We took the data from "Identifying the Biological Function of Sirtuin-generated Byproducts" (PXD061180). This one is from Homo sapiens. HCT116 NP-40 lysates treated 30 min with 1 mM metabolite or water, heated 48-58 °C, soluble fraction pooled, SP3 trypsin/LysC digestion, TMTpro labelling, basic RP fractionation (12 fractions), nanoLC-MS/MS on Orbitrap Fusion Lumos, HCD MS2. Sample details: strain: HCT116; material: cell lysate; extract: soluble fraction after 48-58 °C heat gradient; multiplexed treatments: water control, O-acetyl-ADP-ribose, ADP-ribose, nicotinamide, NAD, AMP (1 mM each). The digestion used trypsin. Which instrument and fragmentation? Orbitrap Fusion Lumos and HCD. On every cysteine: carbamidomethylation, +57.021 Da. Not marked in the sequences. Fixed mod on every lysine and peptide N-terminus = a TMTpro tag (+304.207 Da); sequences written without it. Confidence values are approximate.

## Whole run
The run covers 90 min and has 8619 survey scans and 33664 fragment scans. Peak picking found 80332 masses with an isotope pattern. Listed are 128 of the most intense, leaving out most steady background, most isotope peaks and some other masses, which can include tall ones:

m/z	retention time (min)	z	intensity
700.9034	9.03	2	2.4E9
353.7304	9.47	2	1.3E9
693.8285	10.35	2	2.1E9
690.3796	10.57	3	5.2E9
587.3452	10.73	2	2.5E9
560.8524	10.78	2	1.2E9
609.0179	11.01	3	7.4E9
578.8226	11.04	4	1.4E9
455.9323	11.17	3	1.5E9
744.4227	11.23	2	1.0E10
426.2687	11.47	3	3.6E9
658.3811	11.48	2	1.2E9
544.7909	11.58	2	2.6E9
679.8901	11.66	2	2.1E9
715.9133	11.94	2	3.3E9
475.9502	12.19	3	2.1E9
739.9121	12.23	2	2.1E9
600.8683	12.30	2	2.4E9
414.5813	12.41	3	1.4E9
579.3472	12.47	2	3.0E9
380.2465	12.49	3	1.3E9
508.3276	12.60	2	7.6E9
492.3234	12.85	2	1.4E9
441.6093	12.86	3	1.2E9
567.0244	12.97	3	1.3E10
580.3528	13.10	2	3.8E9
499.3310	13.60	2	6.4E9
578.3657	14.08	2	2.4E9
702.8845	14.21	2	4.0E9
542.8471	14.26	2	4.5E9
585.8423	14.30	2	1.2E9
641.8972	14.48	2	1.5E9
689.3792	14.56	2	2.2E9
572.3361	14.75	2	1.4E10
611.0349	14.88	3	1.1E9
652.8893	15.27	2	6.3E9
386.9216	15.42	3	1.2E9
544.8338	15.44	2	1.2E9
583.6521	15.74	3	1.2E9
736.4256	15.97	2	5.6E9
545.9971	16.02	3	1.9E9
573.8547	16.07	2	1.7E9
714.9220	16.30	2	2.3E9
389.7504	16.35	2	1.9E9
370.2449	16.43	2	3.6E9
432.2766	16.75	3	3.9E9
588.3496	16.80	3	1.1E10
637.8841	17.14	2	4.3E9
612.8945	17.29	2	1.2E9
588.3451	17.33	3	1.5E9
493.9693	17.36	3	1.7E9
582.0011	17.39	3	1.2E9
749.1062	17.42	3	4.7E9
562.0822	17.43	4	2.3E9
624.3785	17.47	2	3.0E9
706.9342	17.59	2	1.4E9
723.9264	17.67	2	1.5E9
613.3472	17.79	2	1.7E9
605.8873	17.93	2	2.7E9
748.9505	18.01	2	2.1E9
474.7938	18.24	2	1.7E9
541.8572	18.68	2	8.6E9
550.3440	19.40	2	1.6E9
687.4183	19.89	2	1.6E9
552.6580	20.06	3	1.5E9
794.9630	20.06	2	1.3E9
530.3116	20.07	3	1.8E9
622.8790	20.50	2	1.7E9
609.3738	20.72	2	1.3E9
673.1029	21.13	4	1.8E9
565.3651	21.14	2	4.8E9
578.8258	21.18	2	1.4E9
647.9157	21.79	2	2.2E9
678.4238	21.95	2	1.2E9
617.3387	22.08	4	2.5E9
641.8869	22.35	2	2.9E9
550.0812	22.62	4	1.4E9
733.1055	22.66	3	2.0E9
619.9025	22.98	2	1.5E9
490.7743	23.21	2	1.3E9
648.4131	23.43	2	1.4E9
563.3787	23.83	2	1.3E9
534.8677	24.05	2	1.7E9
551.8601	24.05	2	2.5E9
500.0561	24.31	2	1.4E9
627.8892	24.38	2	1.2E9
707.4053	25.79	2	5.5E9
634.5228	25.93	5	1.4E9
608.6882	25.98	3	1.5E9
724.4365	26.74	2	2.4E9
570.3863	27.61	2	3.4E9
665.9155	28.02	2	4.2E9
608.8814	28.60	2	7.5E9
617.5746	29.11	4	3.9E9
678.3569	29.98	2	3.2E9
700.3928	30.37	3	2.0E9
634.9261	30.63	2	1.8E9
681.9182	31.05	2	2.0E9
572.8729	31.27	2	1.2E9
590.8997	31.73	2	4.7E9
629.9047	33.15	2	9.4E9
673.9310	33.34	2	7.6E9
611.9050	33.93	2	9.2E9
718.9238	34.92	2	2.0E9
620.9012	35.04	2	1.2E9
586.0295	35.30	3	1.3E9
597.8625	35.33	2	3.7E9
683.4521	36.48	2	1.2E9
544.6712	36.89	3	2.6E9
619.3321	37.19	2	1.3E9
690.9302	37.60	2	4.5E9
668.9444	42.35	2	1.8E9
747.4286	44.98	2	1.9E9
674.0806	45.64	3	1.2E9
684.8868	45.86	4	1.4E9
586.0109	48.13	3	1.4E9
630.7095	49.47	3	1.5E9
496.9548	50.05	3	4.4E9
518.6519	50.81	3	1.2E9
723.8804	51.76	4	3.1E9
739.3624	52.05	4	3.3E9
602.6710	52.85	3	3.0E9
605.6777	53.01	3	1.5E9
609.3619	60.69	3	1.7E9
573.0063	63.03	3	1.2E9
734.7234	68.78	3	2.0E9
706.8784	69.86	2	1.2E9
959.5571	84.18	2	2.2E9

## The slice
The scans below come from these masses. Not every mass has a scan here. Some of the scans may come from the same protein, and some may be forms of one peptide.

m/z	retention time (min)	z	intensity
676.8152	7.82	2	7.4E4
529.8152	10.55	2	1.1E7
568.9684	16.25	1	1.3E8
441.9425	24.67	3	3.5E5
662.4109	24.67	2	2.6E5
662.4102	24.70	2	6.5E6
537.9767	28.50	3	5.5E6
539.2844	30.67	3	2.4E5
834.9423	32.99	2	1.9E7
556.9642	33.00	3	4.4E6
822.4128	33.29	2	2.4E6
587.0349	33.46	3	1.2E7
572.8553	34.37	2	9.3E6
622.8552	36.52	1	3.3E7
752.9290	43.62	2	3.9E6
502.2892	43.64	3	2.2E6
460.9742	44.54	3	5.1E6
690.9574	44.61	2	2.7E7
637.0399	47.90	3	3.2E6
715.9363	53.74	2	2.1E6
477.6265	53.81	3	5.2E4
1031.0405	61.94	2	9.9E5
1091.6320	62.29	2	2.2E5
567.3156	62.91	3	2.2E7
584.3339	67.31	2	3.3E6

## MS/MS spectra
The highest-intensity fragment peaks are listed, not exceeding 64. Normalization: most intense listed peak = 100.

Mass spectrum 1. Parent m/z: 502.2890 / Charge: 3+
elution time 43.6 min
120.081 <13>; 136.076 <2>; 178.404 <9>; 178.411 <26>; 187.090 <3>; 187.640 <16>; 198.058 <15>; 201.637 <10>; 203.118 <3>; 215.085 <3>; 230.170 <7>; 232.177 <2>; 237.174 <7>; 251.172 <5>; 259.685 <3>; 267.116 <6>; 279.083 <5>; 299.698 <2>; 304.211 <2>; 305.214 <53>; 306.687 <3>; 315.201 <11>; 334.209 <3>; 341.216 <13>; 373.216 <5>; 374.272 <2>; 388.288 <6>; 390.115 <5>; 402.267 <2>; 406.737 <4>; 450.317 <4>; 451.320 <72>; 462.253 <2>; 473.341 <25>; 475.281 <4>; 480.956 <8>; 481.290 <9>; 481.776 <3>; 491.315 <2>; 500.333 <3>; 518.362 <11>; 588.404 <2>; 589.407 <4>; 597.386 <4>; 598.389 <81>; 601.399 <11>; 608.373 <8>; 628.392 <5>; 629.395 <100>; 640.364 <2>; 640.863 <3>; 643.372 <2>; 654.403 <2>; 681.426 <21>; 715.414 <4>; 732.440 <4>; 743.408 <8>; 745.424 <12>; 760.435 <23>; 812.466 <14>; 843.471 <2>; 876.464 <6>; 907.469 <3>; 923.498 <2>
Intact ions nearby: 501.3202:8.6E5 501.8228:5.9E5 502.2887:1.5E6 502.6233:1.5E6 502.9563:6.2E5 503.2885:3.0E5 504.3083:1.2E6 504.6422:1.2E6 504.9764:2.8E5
Peak identities:
y1+ +K	451.320
y2+ +F	598.389
y2++	299.698
y3+ +M(ox)	745.424
y3++	373.216
y4+ +M	876.464
b1+ +P	402.267
b3+ +VQ	629.395
b4+ +M	760.435
b5+ +M(ox)	907.469
y3-CH4SO+	681.426
y3-CH4SO++	341.216
y4-CH4SO+	812.466
b4-NH3+	743.408
b5-CH4SO+	843.471
a1+	374.272
a2+	473.341
a3+	601.399
a4+	732.440
p-CH4SO+++	480.956
int. MM(ox)	279.083
imm(F)	120.081
tag ion	305.214
p-CH4SO+++ iso1	481.290
Top candidate: PVQMM(ox)FK (confidence 98%)
From: Serpin B6 (SERPINB6, P35237)

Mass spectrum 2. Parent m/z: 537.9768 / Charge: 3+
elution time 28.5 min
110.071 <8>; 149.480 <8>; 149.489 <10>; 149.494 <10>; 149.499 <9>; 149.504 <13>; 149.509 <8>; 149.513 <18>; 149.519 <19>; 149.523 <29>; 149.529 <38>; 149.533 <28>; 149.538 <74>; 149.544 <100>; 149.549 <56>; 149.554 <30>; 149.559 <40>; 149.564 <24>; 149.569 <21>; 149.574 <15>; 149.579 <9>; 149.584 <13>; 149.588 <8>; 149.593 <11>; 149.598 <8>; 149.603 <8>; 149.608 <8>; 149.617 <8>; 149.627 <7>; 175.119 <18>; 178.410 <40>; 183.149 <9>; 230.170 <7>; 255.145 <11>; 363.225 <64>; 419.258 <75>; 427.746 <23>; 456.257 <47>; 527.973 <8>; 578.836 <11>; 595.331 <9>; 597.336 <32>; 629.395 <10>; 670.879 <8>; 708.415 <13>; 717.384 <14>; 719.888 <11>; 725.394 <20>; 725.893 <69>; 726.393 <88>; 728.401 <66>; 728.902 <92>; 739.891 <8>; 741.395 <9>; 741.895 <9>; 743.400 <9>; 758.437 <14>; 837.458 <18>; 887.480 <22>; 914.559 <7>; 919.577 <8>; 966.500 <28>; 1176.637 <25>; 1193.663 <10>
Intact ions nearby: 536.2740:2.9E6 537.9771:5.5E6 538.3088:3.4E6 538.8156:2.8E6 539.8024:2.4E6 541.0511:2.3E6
Peak identities:
y1+ +R	175.119
y4+ +PSP	456.257
y6++ +LR	363.225
y7++ +E	427.746
y10+ +PLE	1193.663
y10++	597.336
b1+ +N	419.258
b3+ +PL	629.395
b4+ +E	758.437
b5+ +E	887.480
b7++ +LR	578.836
b9++ +PS	670.879
y2-NH3+	255.145
y5-NH3+	595.331
y6-NH3+	708.415
y7-NH3+	837.458
y8-NH3+	966.500
y10-NH3+	1176.637
Top candidate: NPLEELRPSPR (confidence 99%)
From: Tastin (TROAP, Q12815)

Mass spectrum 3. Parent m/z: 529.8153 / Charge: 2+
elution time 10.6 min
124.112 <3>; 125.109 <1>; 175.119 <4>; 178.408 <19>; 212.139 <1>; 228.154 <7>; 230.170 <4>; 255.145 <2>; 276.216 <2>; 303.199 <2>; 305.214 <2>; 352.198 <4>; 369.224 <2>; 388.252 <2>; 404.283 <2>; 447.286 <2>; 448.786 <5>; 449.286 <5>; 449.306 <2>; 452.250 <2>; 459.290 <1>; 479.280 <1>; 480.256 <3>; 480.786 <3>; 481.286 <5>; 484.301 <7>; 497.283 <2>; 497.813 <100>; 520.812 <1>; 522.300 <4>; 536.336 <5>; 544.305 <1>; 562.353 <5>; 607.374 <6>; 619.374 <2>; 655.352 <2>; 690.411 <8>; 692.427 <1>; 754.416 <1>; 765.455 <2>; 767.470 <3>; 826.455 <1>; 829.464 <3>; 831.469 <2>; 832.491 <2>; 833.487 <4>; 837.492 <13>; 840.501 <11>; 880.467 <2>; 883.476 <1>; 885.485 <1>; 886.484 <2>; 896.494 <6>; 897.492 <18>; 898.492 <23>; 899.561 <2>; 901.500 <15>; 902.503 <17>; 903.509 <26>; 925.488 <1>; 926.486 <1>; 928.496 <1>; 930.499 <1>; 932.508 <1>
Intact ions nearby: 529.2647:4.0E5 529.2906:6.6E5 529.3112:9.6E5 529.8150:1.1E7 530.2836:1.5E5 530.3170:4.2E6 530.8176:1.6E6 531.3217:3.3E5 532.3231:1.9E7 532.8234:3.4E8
Peak identities:
y1+ +R	175.119
b2+ +AA	447.286
y2-NH3+	255.145
y5-H2O+	497.283
p-H2O++	520.812
tag ion	305.214
Top candidate: AAPVSGPR (confidence 40%); alternatively VSGAAPPR (confidence 10%)
From: Protein LTV1 homolog (LTV1, Q96GA3), if the peptide is right

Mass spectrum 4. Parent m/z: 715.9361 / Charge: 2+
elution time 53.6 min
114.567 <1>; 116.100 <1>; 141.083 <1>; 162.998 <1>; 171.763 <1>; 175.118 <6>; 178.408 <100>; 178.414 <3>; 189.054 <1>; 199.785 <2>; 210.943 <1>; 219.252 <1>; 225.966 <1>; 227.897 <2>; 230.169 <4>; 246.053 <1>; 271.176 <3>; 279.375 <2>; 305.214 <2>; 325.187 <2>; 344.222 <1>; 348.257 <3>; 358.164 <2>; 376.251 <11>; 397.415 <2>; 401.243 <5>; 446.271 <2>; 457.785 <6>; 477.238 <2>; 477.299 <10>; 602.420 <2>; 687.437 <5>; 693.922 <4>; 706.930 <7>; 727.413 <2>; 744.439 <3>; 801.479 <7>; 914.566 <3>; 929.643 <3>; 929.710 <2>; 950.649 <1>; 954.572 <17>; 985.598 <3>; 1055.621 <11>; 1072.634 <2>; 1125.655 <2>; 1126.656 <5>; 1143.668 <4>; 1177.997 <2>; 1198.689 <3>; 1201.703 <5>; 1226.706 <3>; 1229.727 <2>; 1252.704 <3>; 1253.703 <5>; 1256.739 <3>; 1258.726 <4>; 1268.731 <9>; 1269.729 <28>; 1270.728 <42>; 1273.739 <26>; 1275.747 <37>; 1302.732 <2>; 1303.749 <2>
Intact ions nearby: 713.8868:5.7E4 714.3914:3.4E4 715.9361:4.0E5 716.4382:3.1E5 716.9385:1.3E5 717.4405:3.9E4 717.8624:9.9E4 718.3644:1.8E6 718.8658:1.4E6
Peak identities:
y1+ +R	175.118
y4+ +SAI	446.271
y7+ +NLA	744.439
y9+ +PI	954.572
y10+ +T	1055.621
b1+ +A	376.251
b2+ +T	477.299
b4+ +PI	687.437
b5+ +N	801.479
b6+ +L	914.566
b7+ +A	985.598
b8+ +S	1072.634
b9+ +A	1143.668
b10+ +I	1256.739
y2-NH3+	271.176
y7-NH3+	727.413
b9-H2O+	1125.655
a1+	348.257
p-H2O++	706.930
int. PIN	325.187
tag ion	305.214
Top candidate: ATPINLASAIR (confidence 99%)
From: RNA polymerase II elongation factor ELL (ELL, P55199)

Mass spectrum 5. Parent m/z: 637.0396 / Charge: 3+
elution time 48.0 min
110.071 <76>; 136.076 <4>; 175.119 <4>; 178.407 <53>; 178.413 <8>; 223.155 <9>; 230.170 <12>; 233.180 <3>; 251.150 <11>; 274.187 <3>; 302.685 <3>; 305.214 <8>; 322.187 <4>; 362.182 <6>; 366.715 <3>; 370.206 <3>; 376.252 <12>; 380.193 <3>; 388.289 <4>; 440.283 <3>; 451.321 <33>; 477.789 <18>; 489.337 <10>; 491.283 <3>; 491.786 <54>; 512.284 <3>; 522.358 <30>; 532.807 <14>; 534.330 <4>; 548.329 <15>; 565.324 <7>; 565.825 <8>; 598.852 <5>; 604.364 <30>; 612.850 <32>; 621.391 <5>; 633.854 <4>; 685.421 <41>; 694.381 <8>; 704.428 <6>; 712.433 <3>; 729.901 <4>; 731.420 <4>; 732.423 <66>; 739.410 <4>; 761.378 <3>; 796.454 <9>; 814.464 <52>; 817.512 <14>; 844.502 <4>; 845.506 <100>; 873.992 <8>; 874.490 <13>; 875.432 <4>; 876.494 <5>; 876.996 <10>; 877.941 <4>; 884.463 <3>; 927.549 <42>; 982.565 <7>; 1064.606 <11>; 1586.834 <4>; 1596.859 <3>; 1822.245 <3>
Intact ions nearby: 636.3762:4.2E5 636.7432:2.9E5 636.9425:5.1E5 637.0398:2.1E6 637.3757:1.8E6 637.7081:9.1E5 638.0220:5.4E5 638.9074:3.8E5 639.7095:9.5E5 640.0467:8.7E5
Peak identities:
y1+ +K	451.321
y2+ +A	522.358
y3+ +Y	685.421
y4+ +E	814.464
y5+ +L	927.549
y6+ +H	1064.606
y6++	532.807
b1+ +A	376.252
b2+ +I	489.337
b3+ +D	604.364
b4+ +Q	732.423
b5+ +L	845.506
b6+ +H	982.565
b6++	491.786
b7++ +L	548.329
b8++ +E	612.850
b9++ +Y	694.381
b10++ +A	729.901
y4-H2O+	796.454
a4+	704.428
a5+	817.512
int. LH-CO	223.155
int. LH	251.150
int. HLE-H2O	362.182
int. HLE	380.193
imm(H)	110.071
imm(Y)	136.076
tag ion	305.214
Top candidate: AIDQLHLEYAK (confidence 99%)
From: Alpha-actinin-4 (ACTN4, O43707)

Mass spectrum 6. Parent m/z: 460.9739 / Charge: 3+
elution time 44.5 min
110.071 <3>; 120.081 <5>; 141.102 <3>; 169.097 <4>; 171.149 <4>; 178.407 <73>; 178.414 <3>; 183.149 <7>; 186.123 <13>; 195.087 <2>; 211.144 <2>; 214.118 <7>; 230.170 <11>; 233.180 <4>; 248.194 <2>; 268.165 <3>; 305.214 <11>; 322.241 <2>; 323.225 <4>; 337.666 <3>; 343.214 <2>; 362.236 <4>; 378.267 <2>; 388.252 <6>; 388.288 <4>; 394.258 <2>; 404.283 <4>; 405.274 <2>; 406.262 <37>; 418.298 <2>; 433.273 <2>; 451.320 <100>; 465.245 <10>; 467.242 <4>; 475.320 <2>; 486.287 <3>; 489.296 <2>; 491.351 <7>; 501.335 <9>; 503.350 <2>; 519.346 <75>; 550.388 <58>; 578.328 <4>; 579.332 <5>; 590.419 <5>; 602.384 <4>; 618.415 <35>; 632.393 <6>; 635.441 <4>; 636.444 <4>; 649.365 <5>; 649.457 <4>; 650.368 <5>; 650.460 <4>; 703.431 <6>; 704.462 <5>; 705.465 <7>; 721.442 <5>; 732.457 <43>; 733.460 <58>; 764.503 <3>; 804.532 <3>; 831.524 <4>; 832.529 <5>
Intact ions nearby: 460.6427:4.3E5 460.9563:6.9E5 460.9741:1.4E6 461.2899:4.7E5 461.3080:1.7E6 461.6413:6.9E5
Peak identities:
y1+ +K	451.320
y2+ +V	550.388
y3+ +V	649.457
b1+ +T	406.262
b2+ +L	519.346
b3+ +V	618.415
b4+ +N	732.457
b5+ +V	831.524
b2-H2O+	501.335
a1+	378.267
a2+	491.351
a3+	590.419
a4+	704.462
int. VN-CO	186.123
int. VN	214.118
tag ion	305.214
Top candidate: TLVNVVK (confidence 98%)
From: General transcription factor IIE subunit 1 (GTF2E1, P29083)

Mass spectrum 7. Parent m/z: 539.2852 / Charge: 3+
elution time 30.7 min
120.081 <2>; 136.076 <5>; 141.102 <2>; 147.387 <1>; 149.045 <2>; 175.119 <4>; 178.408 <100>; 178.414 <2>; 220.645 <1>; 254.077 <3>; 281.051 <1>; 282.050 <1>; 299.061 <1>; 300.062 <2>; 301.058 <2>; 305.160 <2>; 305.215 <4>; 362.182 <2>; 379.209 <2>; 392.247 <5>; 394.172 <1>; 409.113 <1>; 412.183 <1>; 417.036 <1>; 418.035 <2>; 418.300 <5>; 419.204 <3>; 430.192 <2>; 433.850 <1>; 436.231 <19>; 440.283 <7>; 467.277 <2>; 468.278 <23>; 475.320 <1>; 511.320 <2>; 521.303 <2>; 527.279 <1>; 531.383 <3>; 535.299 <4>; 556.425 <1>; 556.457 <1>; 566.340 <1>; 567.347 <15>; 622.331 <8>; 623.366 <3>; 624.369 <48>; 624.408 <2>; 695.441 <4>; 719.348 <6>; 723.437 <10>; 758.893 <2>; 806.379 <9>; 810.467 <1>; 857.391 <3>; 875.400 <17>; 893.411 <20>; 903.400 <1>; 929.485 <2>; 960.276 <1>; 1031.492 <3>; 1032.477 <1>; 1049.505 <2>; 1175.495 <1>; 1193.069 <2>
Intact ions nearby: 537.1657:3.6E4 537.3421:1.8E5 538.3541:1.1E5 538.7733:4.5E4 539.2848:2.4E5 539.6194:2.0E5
Peak identities:
y1+ +R	175.119
y3+ +GF	379.209
y4+ +G	436.231
y5+ +V	535.299
y6+ +S	622.331
y7+ +D(-h2o)	719.348
y8+ +S	806.379
y9+ +S	893.411
y11+ +GV	1049.505
b1+ +Y	468.278
b2+ +V	567.347
b3+ +G	624.369
b4+ +V	723.437
b5+ +S	810.467
y2-NH3+	305.160
y3-NH3+	362.182
y4-NH3+	419.204
y9-H2O+	875.400
y11-H2O+	1031.492
y11-NH3+	1032.477
a1+	440.283
a4+	695.441
imm(F)	120.081
imm(Y)	136.076
tag ion	305.215
Top candidate: YVGVSSD(-h2o)SVGGFR (confidence 80%); alternatively YVGVSS(-h2o)DSVGGFR (confidence 5%)
From: Clathrin interactor 1 (CLINT1, Q14677)

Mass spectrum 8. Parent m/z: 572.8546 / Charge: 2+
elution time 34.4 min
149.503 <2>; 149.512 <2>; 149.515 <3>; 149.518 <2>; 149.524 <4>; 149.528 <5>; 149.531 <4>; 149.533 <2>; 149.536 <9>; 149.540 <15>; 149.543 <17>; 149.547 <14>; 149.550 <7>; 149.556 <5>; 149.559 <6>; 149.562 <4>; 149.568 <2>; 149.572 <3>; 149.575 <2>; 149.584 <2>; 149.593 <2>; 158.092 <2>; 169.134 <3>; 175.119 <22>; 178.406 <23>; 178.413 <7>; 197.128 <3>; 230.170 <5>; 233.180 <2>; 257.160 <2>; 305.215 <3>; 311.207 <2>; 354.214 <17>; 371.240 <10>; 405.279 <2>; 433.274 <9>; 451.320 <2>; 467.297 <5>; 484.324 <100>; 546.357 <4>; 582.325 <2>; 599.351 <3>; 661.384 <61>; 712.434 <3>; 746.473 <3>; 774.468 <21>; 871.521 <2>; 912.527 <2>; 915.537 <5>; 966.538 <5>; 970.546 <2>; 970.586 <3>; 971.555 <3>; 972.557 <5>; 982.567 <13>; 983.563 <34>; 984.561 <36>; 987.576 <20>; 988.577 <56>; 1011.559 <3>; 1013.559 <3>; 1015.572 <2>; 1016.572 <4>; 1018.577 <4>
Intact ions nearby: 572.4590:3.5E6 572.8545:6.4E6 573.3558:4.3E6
Peak identities:
y1+ +R	175.119
y3+ +PV	371.240
y4+ +L	484.324
y5+ +D	599.351
y6+ +L	712.434
b1+ +Q	433.274
b2+ +L	546.357
b3+ +D	661.384
b4+ +L	774.468
b5+ +P	871.521
b6+ +V	970.586
y1-NH3+	158.092
y2-NH3+	257.160
y3-NH3+	354.214
y4-NH3+	467.297
y5-NH3+	582.325
a1+	405.279
a4+	746.473
int. PV-CO	169.134
int. PV	197.128
tag ion	305.215
Top candidate: QLDLPVR (confidence 99%)
From: Importin-7 (IPO7, O95373)

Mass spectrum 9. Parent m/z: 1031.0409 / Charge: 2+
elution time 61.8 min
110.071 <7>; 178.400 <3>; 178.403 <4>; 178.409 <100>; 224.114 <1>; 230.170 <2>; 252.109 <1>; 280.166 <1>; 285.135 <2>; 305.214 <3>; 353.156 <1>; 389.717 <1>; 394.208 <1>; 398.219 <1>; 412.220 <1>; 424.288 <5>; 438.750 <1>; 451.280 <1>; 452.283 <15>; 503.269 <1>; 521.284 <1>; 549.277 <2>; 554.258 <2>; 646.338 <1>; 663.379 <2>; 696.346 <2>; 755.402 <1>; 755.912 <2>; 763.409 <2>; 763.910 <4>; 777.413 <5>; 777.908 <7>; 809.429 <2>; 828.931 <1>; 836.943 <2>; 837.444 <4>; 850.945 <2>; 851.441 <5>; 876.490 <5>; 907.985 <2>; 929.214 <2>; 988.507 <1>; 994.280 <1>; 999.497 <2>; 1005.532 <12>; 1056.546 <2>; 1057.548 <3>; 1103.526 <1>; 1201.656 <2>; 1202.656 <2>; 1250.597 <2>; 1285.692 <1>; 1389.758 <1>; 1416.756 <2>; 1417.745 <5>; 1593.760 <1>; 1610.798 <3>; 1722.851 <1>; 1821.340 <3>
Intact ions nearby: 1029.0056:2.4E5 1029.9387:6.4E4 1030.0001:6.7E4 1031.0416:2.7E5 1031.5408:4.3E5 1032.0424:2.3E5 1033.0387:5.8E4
Peak identities:
y9+	1056.546
b1+ +F	452.283
b3+ +PN	663.379
b5+ +NV	876.490
b6+ +E	1005.532
b8+ +PV	1201.656
b10+ +TN	1416.756
b12++ +HF	850.945
b6-NH3+	988.507
a1+	424.288
int. TNH	353.156
int. HFI	398.219
int. PVTN	412.220
int. PVTNH	549.277
int. PNNVE	554.258
int. PVTNHF	696.346
imm(H)	110.071
tag ion	305.214
b8+ iso1	1202.656
Top candidate: FPNNVEPVTNHFITQ (confidence 99%)
From: Importin-7 (IPO7, O95373)

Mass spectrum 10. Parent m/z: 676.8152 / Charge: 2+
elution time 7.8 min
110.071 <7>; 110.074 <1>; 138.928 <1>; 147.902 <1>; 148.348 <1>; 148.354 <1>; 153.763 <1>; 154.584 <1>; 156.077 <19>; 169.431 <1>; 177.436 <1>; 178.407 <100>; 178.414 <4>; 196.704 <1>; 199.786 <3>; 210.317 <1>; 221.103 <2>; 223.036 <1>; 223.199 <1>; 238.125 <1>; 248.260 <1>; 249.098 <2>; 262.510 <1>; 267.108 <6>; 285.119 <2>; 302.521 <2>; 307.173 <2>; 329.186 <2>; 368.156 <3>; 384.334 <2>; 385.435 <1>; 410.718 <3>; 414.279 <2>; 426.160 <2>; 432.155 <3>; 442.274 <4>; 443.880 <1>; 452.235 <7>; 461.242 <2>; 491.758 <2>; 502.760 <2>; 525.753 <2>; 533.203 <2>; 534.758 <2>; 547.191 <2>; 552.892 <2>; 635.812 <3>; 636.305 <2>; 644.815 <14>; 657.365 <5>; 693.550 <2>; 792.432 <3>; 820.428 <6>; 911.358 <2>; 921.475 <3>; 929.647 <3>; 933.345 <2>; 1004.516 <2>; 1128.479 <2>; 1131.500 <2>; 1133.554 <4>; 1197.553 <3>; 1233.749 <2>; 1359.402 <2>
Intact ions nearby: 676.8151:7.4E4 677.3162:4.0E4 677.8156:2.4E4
Peak identities:
y1+ +H	156.077
y2+ +E	285.119
y3+ +M(ox)	432.155
y4+ +T	533.203
y4++	267.108
y7+ +TNY	911.358
b1+ +H	442.274
b3+ +TN	657.365
b4+ +Y	820.428
b4++	410.718
b5+ +T	921.475
b5++	461.242
b6++ +M(ox)	534.758
b7+ +E	1197.553
y3-CH4SO+	368.156
b5-H2O++	452.235
b6-CH4SO+	1004.516
b6-H2O++	525.753
b7-CH4SO+	1133.554
a1+	414.279
a4+	792.432
p-CH4SO++	644.815
imm(H)	110.071
Top candidate: HTNYTM(ox)EH (confidence 99%)
From: Alpha-actinin-4 (ACTN4, O43707) (or a close relative)

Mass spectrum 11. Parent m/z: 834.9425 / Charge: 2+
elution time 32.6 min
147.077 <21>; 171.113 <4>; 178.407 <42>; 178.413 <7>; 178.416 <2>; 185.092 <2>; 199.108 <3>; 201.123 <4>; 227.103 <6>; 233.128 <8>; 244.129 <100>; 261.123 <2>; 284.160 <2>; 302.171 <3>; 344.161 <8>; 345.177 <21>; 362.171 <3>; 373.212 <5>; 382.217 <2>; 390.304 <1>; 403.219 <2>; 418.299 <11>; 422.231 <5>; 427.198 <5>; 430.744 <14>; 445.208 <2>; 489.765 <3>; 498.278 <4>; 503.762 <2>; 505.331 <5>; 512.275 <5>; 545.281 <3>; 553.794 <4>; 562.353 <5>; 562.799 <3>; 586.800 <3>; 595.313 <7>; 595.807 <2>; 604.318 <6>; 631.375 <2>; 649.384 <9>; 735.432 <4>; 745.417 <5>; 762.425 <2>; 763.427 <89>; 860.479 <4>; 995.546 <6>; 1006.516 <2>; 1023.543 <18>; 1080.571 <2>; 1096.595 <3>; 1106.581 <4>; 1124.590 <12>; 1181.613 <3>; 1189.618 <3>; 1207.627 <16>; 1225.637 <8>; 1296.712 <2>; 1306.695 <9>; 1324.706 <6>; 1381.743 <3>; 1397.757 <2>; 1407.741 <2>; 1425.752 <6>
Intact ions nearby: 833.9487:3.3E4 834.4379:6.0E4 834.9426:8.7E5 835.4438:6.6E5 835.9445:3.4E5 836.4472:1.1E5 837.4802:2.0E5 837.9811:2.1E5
Peak identities:
y1+ +Q	147.077
y2+ +P	244.129
y3+ +T	345.177
b1+ +L	418.299
b2+ +S	505.331
b3+ +G	562.353
b4+ +S	649.384
b5+ +N	763.427
b6+ +P	860.479
b7+ +Y	1023.543
b8+ +T	1124.590
b9+ +T	1225.637
b10+ +V	1324.706
b11+ +T	1425.752
y2-NH3+	227.103
b4-H2O+	631.375
b5-H2O+	745.417
b7-NH3+	1006.516
b8-H2O+	1106.581
b9-H2O+	1207.627
b10-H2O+	1306.695
b11-H2O+	1407.741
a1+	390.304
a5+	735.432
a7+	995.546
a8+	1096.595
a10+	1296.712
a11+	1397.757
int. TP-CO	171.113
int. TP	199.108
int. TV	201.123
int. PY-CO	233.128
int. PY	261.123
int. TTV-H2O	284.160
int. TTV	302.171
int. PYT-H2O	344.161
int. PYT	362.171
int. TTVT	403.219
Top candidate: LSGSNPYTTVTPQ (confidence 99%)
From: Alpha-actinin-4 (ACTN4, O43707)

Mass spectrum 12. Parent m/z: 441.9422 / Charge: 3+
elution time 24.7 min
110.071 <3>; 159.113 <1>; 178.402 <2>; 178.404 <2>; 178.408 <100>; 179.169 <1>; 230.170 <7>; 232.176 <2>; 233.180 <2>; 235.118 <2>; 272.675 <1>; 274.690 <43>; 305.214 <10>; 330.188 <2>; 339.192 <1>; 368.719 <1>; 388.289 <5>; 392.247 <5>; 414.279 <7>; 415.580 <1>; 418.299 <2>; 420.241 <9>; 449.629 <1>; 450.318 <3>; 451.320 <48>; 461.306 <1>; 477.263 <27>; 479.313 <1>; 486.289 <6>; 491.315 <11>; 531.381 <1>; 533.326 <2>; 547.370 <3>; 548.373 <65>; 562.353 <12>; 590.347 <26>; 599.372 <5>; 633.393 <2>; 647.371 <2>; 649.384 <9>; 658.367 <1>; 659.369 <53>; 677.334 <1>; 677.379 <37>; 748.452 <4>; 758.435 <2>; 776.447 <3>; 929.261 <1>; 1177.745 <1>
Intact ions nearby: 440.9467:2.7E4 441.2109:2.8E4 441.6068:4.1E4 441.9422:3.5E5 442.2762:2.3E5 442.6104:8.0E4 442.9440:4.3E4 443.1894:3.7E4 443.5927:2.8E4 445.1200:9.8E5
Peak identities:
y1+ +K	451.320
y2+ +P	548.373
y2++	274.690
b1+ +D	420.241
b2+ +G	477.263
b3+ +L	590.347
b4+ +S	677.379
b5+ +V	776.447
b4-H2O+	659.369
b5-H2O+	758.435
a1+	392.247
a3+	562.353
a4+	649.384
a5+	748.452
tag ion	305.214
Top candidate: DGLSVPK (confidence 98%)
From: UPF0688 protein C1orf174 (C1orf174, Q8IYL3)

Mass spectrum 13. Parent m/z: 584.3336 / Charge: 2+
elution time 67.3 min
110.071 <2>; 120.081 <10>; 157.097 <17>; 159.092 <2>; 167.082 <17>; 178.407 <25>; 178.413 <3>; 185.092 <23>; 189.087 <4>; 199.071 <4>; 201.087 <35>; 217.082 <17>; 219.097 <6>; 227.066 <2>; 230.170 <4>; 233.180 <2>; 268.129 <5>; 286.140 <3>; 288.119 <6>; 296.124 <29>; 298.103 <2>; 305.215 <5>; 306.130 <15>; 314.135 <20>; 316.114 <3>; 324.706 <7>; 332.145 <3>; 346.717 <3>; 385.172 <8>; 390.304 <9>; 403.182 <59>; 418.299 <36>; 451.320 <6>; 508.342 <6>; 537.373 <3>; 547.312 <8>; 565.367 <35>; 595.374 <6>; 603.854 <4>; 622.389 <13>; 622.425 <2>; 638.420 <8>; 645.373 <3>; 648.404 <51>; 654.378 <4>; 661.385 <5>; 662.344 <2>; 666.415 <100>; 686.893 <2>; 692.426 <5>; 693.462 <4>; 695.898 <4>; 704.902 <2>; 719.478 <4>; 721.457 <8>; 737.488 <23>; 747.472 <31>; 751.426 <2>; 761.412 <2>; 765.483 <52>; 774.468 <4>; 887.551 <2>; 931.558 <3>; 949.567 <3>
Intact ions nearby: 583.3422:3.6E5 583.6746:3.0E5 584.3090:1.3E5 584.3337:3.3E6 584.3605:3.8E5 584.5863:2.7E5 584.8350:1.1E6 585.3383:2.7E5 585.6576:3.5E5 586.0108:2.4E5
Peak identities:
y2+ +EA	219.097
y3+ +S	306.130
y4+ +P	403.182
b1+ +L	418.299
b2+ +F	565.367
b3+ +T	666.415
b4+ +V	765.483
b6+ +PS	949.567
y2-H2O+	201.087
y3-H2O+	288.119
y4-H2O+	385.172
b3-H2O+	648.404
b4-H2O+	747.472
b6-H2O+	931.558
a1+	390.304
a2+	537.373
a3+	638.420
a4+	737.488
int. PS-CO	157.097
int. PS-H2O	167.082
int. PS	185.092
int. SE-CO	189.087
int. SE-H2O	199.071
int. SE	217.082
int. PSE-H2O	296.124
int. PSE	314.135
imm(F)	120.081
tag ion	305.215
Top candidate: LFTVPSEA (confidence 99%)
From: ATP synthase mitochondrial F1 complex assembly factor 2 (ATPAF2, Q8N5M1)

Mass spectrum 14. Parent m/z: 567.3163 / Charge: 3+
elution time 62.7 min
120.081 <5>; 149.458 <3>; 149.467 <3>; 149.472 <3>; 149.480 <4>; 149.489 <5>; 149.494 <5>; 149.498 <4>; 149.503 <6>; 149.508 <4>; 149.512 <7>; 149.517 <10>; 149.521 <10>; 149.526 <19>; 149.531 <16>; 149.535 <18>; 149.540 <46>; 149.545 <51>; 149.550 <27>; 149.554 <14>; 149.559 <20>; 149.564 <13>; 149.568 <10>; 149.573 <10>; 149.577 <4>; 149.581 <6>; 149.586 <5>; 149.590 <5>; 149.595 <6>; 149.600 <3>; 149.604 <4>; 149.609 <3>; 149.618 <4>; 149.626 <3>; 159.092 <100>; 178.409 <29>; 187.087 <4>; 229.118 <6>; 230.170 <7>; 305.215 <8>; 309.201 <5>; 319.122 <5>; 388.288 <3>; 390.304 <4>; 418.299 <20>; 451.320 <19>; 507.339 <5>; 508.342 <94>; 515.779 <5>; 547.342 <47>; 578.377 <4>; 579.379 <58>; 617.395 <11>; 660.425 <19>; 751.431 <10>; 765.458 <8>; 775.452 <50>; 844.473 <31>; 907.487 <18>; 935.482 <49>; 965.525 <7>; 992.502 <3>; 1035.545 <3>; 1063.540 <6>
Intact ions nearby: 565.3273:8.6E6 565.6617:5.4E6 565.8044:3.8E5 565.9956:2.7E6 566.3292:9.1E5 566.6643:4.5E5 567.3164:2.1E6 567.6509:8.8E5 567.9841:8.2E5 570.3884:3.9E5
Peak identities:
y1+ +K	451.320
y2+ +G	508.342
y3+ +A	579.379
y4+ +W	765.458
b1+ +L	418.299
b2+ +E	547.342
b3+ +L	660.425
b4+ +D	775.452
b5+ +C	935.482
a1+	390.304
a5+	907.487
int. LD	229.118
imm(W)	159.092
tag ion	305.215
Top candidate: LELDCWAGK (confidence 99%)
From: Set1/Ash2 histone methyltransferase complex subunit ASH2 (ASH2L, Q9UBL3)

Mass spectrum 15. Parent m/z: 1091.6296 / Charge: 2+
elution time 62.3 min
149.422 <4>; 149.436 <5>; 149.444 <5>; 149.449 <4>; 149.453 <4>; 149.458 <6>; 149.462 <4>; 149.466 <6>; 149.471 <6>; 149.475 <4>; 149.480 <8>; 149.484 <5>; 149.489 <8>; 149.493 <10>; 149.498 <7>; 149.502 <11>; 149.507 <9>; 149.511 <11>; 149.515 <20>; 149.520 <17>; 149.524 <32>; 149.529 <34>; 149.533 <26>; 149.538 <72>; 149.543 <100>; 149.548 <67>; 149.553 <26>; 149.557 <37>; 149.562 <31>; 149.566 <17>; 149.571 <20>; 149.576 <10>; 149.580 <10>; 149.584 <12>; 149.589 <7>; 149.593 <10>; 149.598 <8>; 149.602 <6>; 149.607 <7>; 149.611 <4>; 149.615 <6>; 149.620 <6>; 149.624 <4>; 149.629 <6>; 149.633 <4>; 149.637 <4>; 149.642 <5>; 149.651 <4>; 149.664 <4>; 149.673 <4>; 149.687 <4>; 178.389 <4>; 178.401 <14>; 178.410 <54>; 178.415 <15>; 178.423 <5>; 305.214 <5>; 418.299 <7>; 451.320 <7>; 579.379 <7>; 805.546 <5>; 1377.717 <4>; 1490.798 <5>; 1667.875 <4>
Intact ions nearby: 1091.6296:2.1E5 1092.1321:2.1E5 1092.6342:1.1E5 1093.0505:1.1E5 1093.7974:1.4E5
Peak identities:
y1+ +K	451.320
y2+ +Q	579.379
y4+ +LI	805.546
b1+ +L	418.299
b10+	1377.717
b11+ +L	1490.798
tag ion	305.214
Top candidate: LLSDQSDQSVLIQK (confidence 30%)
From: Importin-7 (IPO7, O95373), if the peptide is right

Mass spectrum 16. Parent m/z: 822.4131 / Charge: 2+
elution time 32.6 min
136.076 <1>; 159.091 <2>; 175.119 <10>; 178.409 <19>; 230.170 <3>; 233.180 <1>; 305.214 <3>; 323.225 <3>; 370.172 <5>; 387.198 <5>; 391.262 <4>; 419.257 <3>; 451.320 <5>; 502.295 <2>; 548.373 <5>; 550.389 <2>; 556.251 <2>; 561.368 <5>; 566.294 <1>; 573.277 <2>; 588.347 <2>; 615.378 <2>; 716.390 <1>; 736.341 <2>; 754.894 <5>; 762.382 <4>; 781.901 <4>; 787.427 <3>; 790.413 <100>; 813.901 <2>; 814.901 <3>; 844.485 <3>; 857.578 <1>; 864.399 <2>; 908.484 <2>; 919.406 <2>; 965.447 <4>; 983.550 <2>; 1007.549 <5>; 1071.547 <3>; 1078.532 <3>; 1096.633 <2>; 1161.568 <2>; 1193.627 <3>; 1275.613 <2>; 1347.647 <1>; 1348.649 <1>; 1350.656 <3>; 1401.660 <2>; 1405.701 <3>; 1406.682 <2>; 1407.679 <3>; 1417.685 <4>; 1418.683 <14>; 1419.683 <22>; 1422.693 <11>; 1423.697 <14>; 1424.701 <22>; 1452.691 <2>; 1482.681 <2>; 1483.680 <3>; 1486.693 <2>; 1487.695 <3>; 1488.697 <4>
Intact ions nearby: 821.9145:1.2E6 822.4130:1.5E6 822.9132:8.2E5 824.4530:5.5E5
Peak identities:
y1+ +R	175.119
y3+ +PD	387.198
y4+ +W	573.277
y5+ +Y	736.341
y6+ +Q	864.399
y7+ +T	965.447
y8+ +I	1078.532
b1+ +N	419.257
b2+ +M(ox)	566.294
b5+ +ITQ	908.484
b6+ +Y	1071.547
y3-NH3+	370.172
y4-NH3+	556.251
y9-CH4SO+	1161.568
b2-CH4SO+	502.295
b3-CH4SO+	615.378
b5-CH4SO+	844.485
b6-CH4SO+	1007.549
b7-CH4SO+	1193.627
b9-CH4SO+	1405.701
b9-NH3+	1452.691
a1+	391.262
p-CH4SO++	790.413
p-NH3++	813.901
imm(Y)	136.076
imm(W)	159.091
tag ion	305.214
Top candidate: NM(ox)ITQYWPDR (confidence 99%)
From: Importin-7 (IPO7, O95373)

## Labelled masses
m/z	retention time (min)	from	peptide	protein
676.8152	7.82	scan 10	HTNYTM(ox)EH	ACTN4 (or a close relative)
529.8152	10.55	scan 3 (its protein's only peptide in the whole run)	AAPVSGPR (only a guess)	LTV1, if the peptide is right (rests on one peptide)
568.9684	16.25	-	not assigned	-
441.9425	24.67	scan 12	DGLSVPK	C1orf174
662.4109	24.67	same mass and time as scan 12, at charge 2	DGLSVPK	C1orf174
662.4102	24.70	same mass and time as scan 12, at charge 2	DGLSVPK	C1orf174
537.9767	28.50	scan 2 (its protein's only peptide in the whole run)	NPLEELRPSPR	TROAP (rests on one peptide)
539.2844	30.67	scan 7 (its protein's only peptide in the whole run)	YVGVSSD(-h2o)SVGGFR (site uncertain)	CLINT1 (rests on one peptide)
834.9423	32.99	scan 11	LSGSNPYTTVTPQ	ACTN4
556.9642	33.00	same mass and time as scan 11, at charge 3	LSGSNPYTTVTPQ	ACTN4
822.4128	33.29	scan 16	NM(ox)ITQYWPDR	IPO7
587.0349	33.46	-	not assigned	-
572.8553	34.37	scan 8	QLDLPVR	IPO7
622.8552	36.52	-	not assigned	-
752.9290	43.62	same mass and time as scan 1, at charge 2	PVQMM(ox)FK	SERPINB6
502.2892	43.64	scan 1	PVQMM(ox)FK	SERPINB6
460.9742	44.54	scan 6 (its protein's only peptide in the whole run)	TLVNVVK	GTF2E1 (rests on one peptide)
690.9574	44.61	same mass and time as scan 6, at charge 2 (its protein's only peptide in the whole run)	TLVNVVK	GTF2E1 (rests on one peptide)
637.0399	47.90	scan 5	AIDQLHLEYAK	ACTN4
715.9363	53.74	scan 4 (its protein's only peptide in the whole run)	ATPINLASAIR	ELL (rests on one peptide)
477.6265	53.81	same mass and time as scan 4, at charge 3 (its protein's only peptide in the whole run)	ATPINLASAIR	ELL (rests on one peptide)
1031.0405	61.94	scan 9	FPNNVEPVTNHFITQ	IPO7
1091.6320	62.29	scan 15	LLSDQSDQSVLIQK (only a guess)	IPO7, if the peptide is right
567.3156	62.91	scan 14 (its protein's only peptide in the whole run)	LELDCWAGK	ASH2L (rests on one peptide)
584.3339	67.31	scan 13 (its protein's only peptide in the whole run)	LFTVPSEA	ATPAF2 (rests on one peptide)

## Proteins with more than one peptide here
- Scans 5, 10 and 11: 3 peptides of Alpha-actinin-4 (ACTN4, O43707). These scans cover residues 525-535, 605-617 and 724-731 of its 911 residues. 1 of the peptides could also come from a close relative.
- Scans 8, 9 and 16: 3 peptides of Importin-7 (IPO7, O95373). These scans cover residues 47-53, 62-71 and 806-820 of its 1038 residues. Scan 15 may belong here too.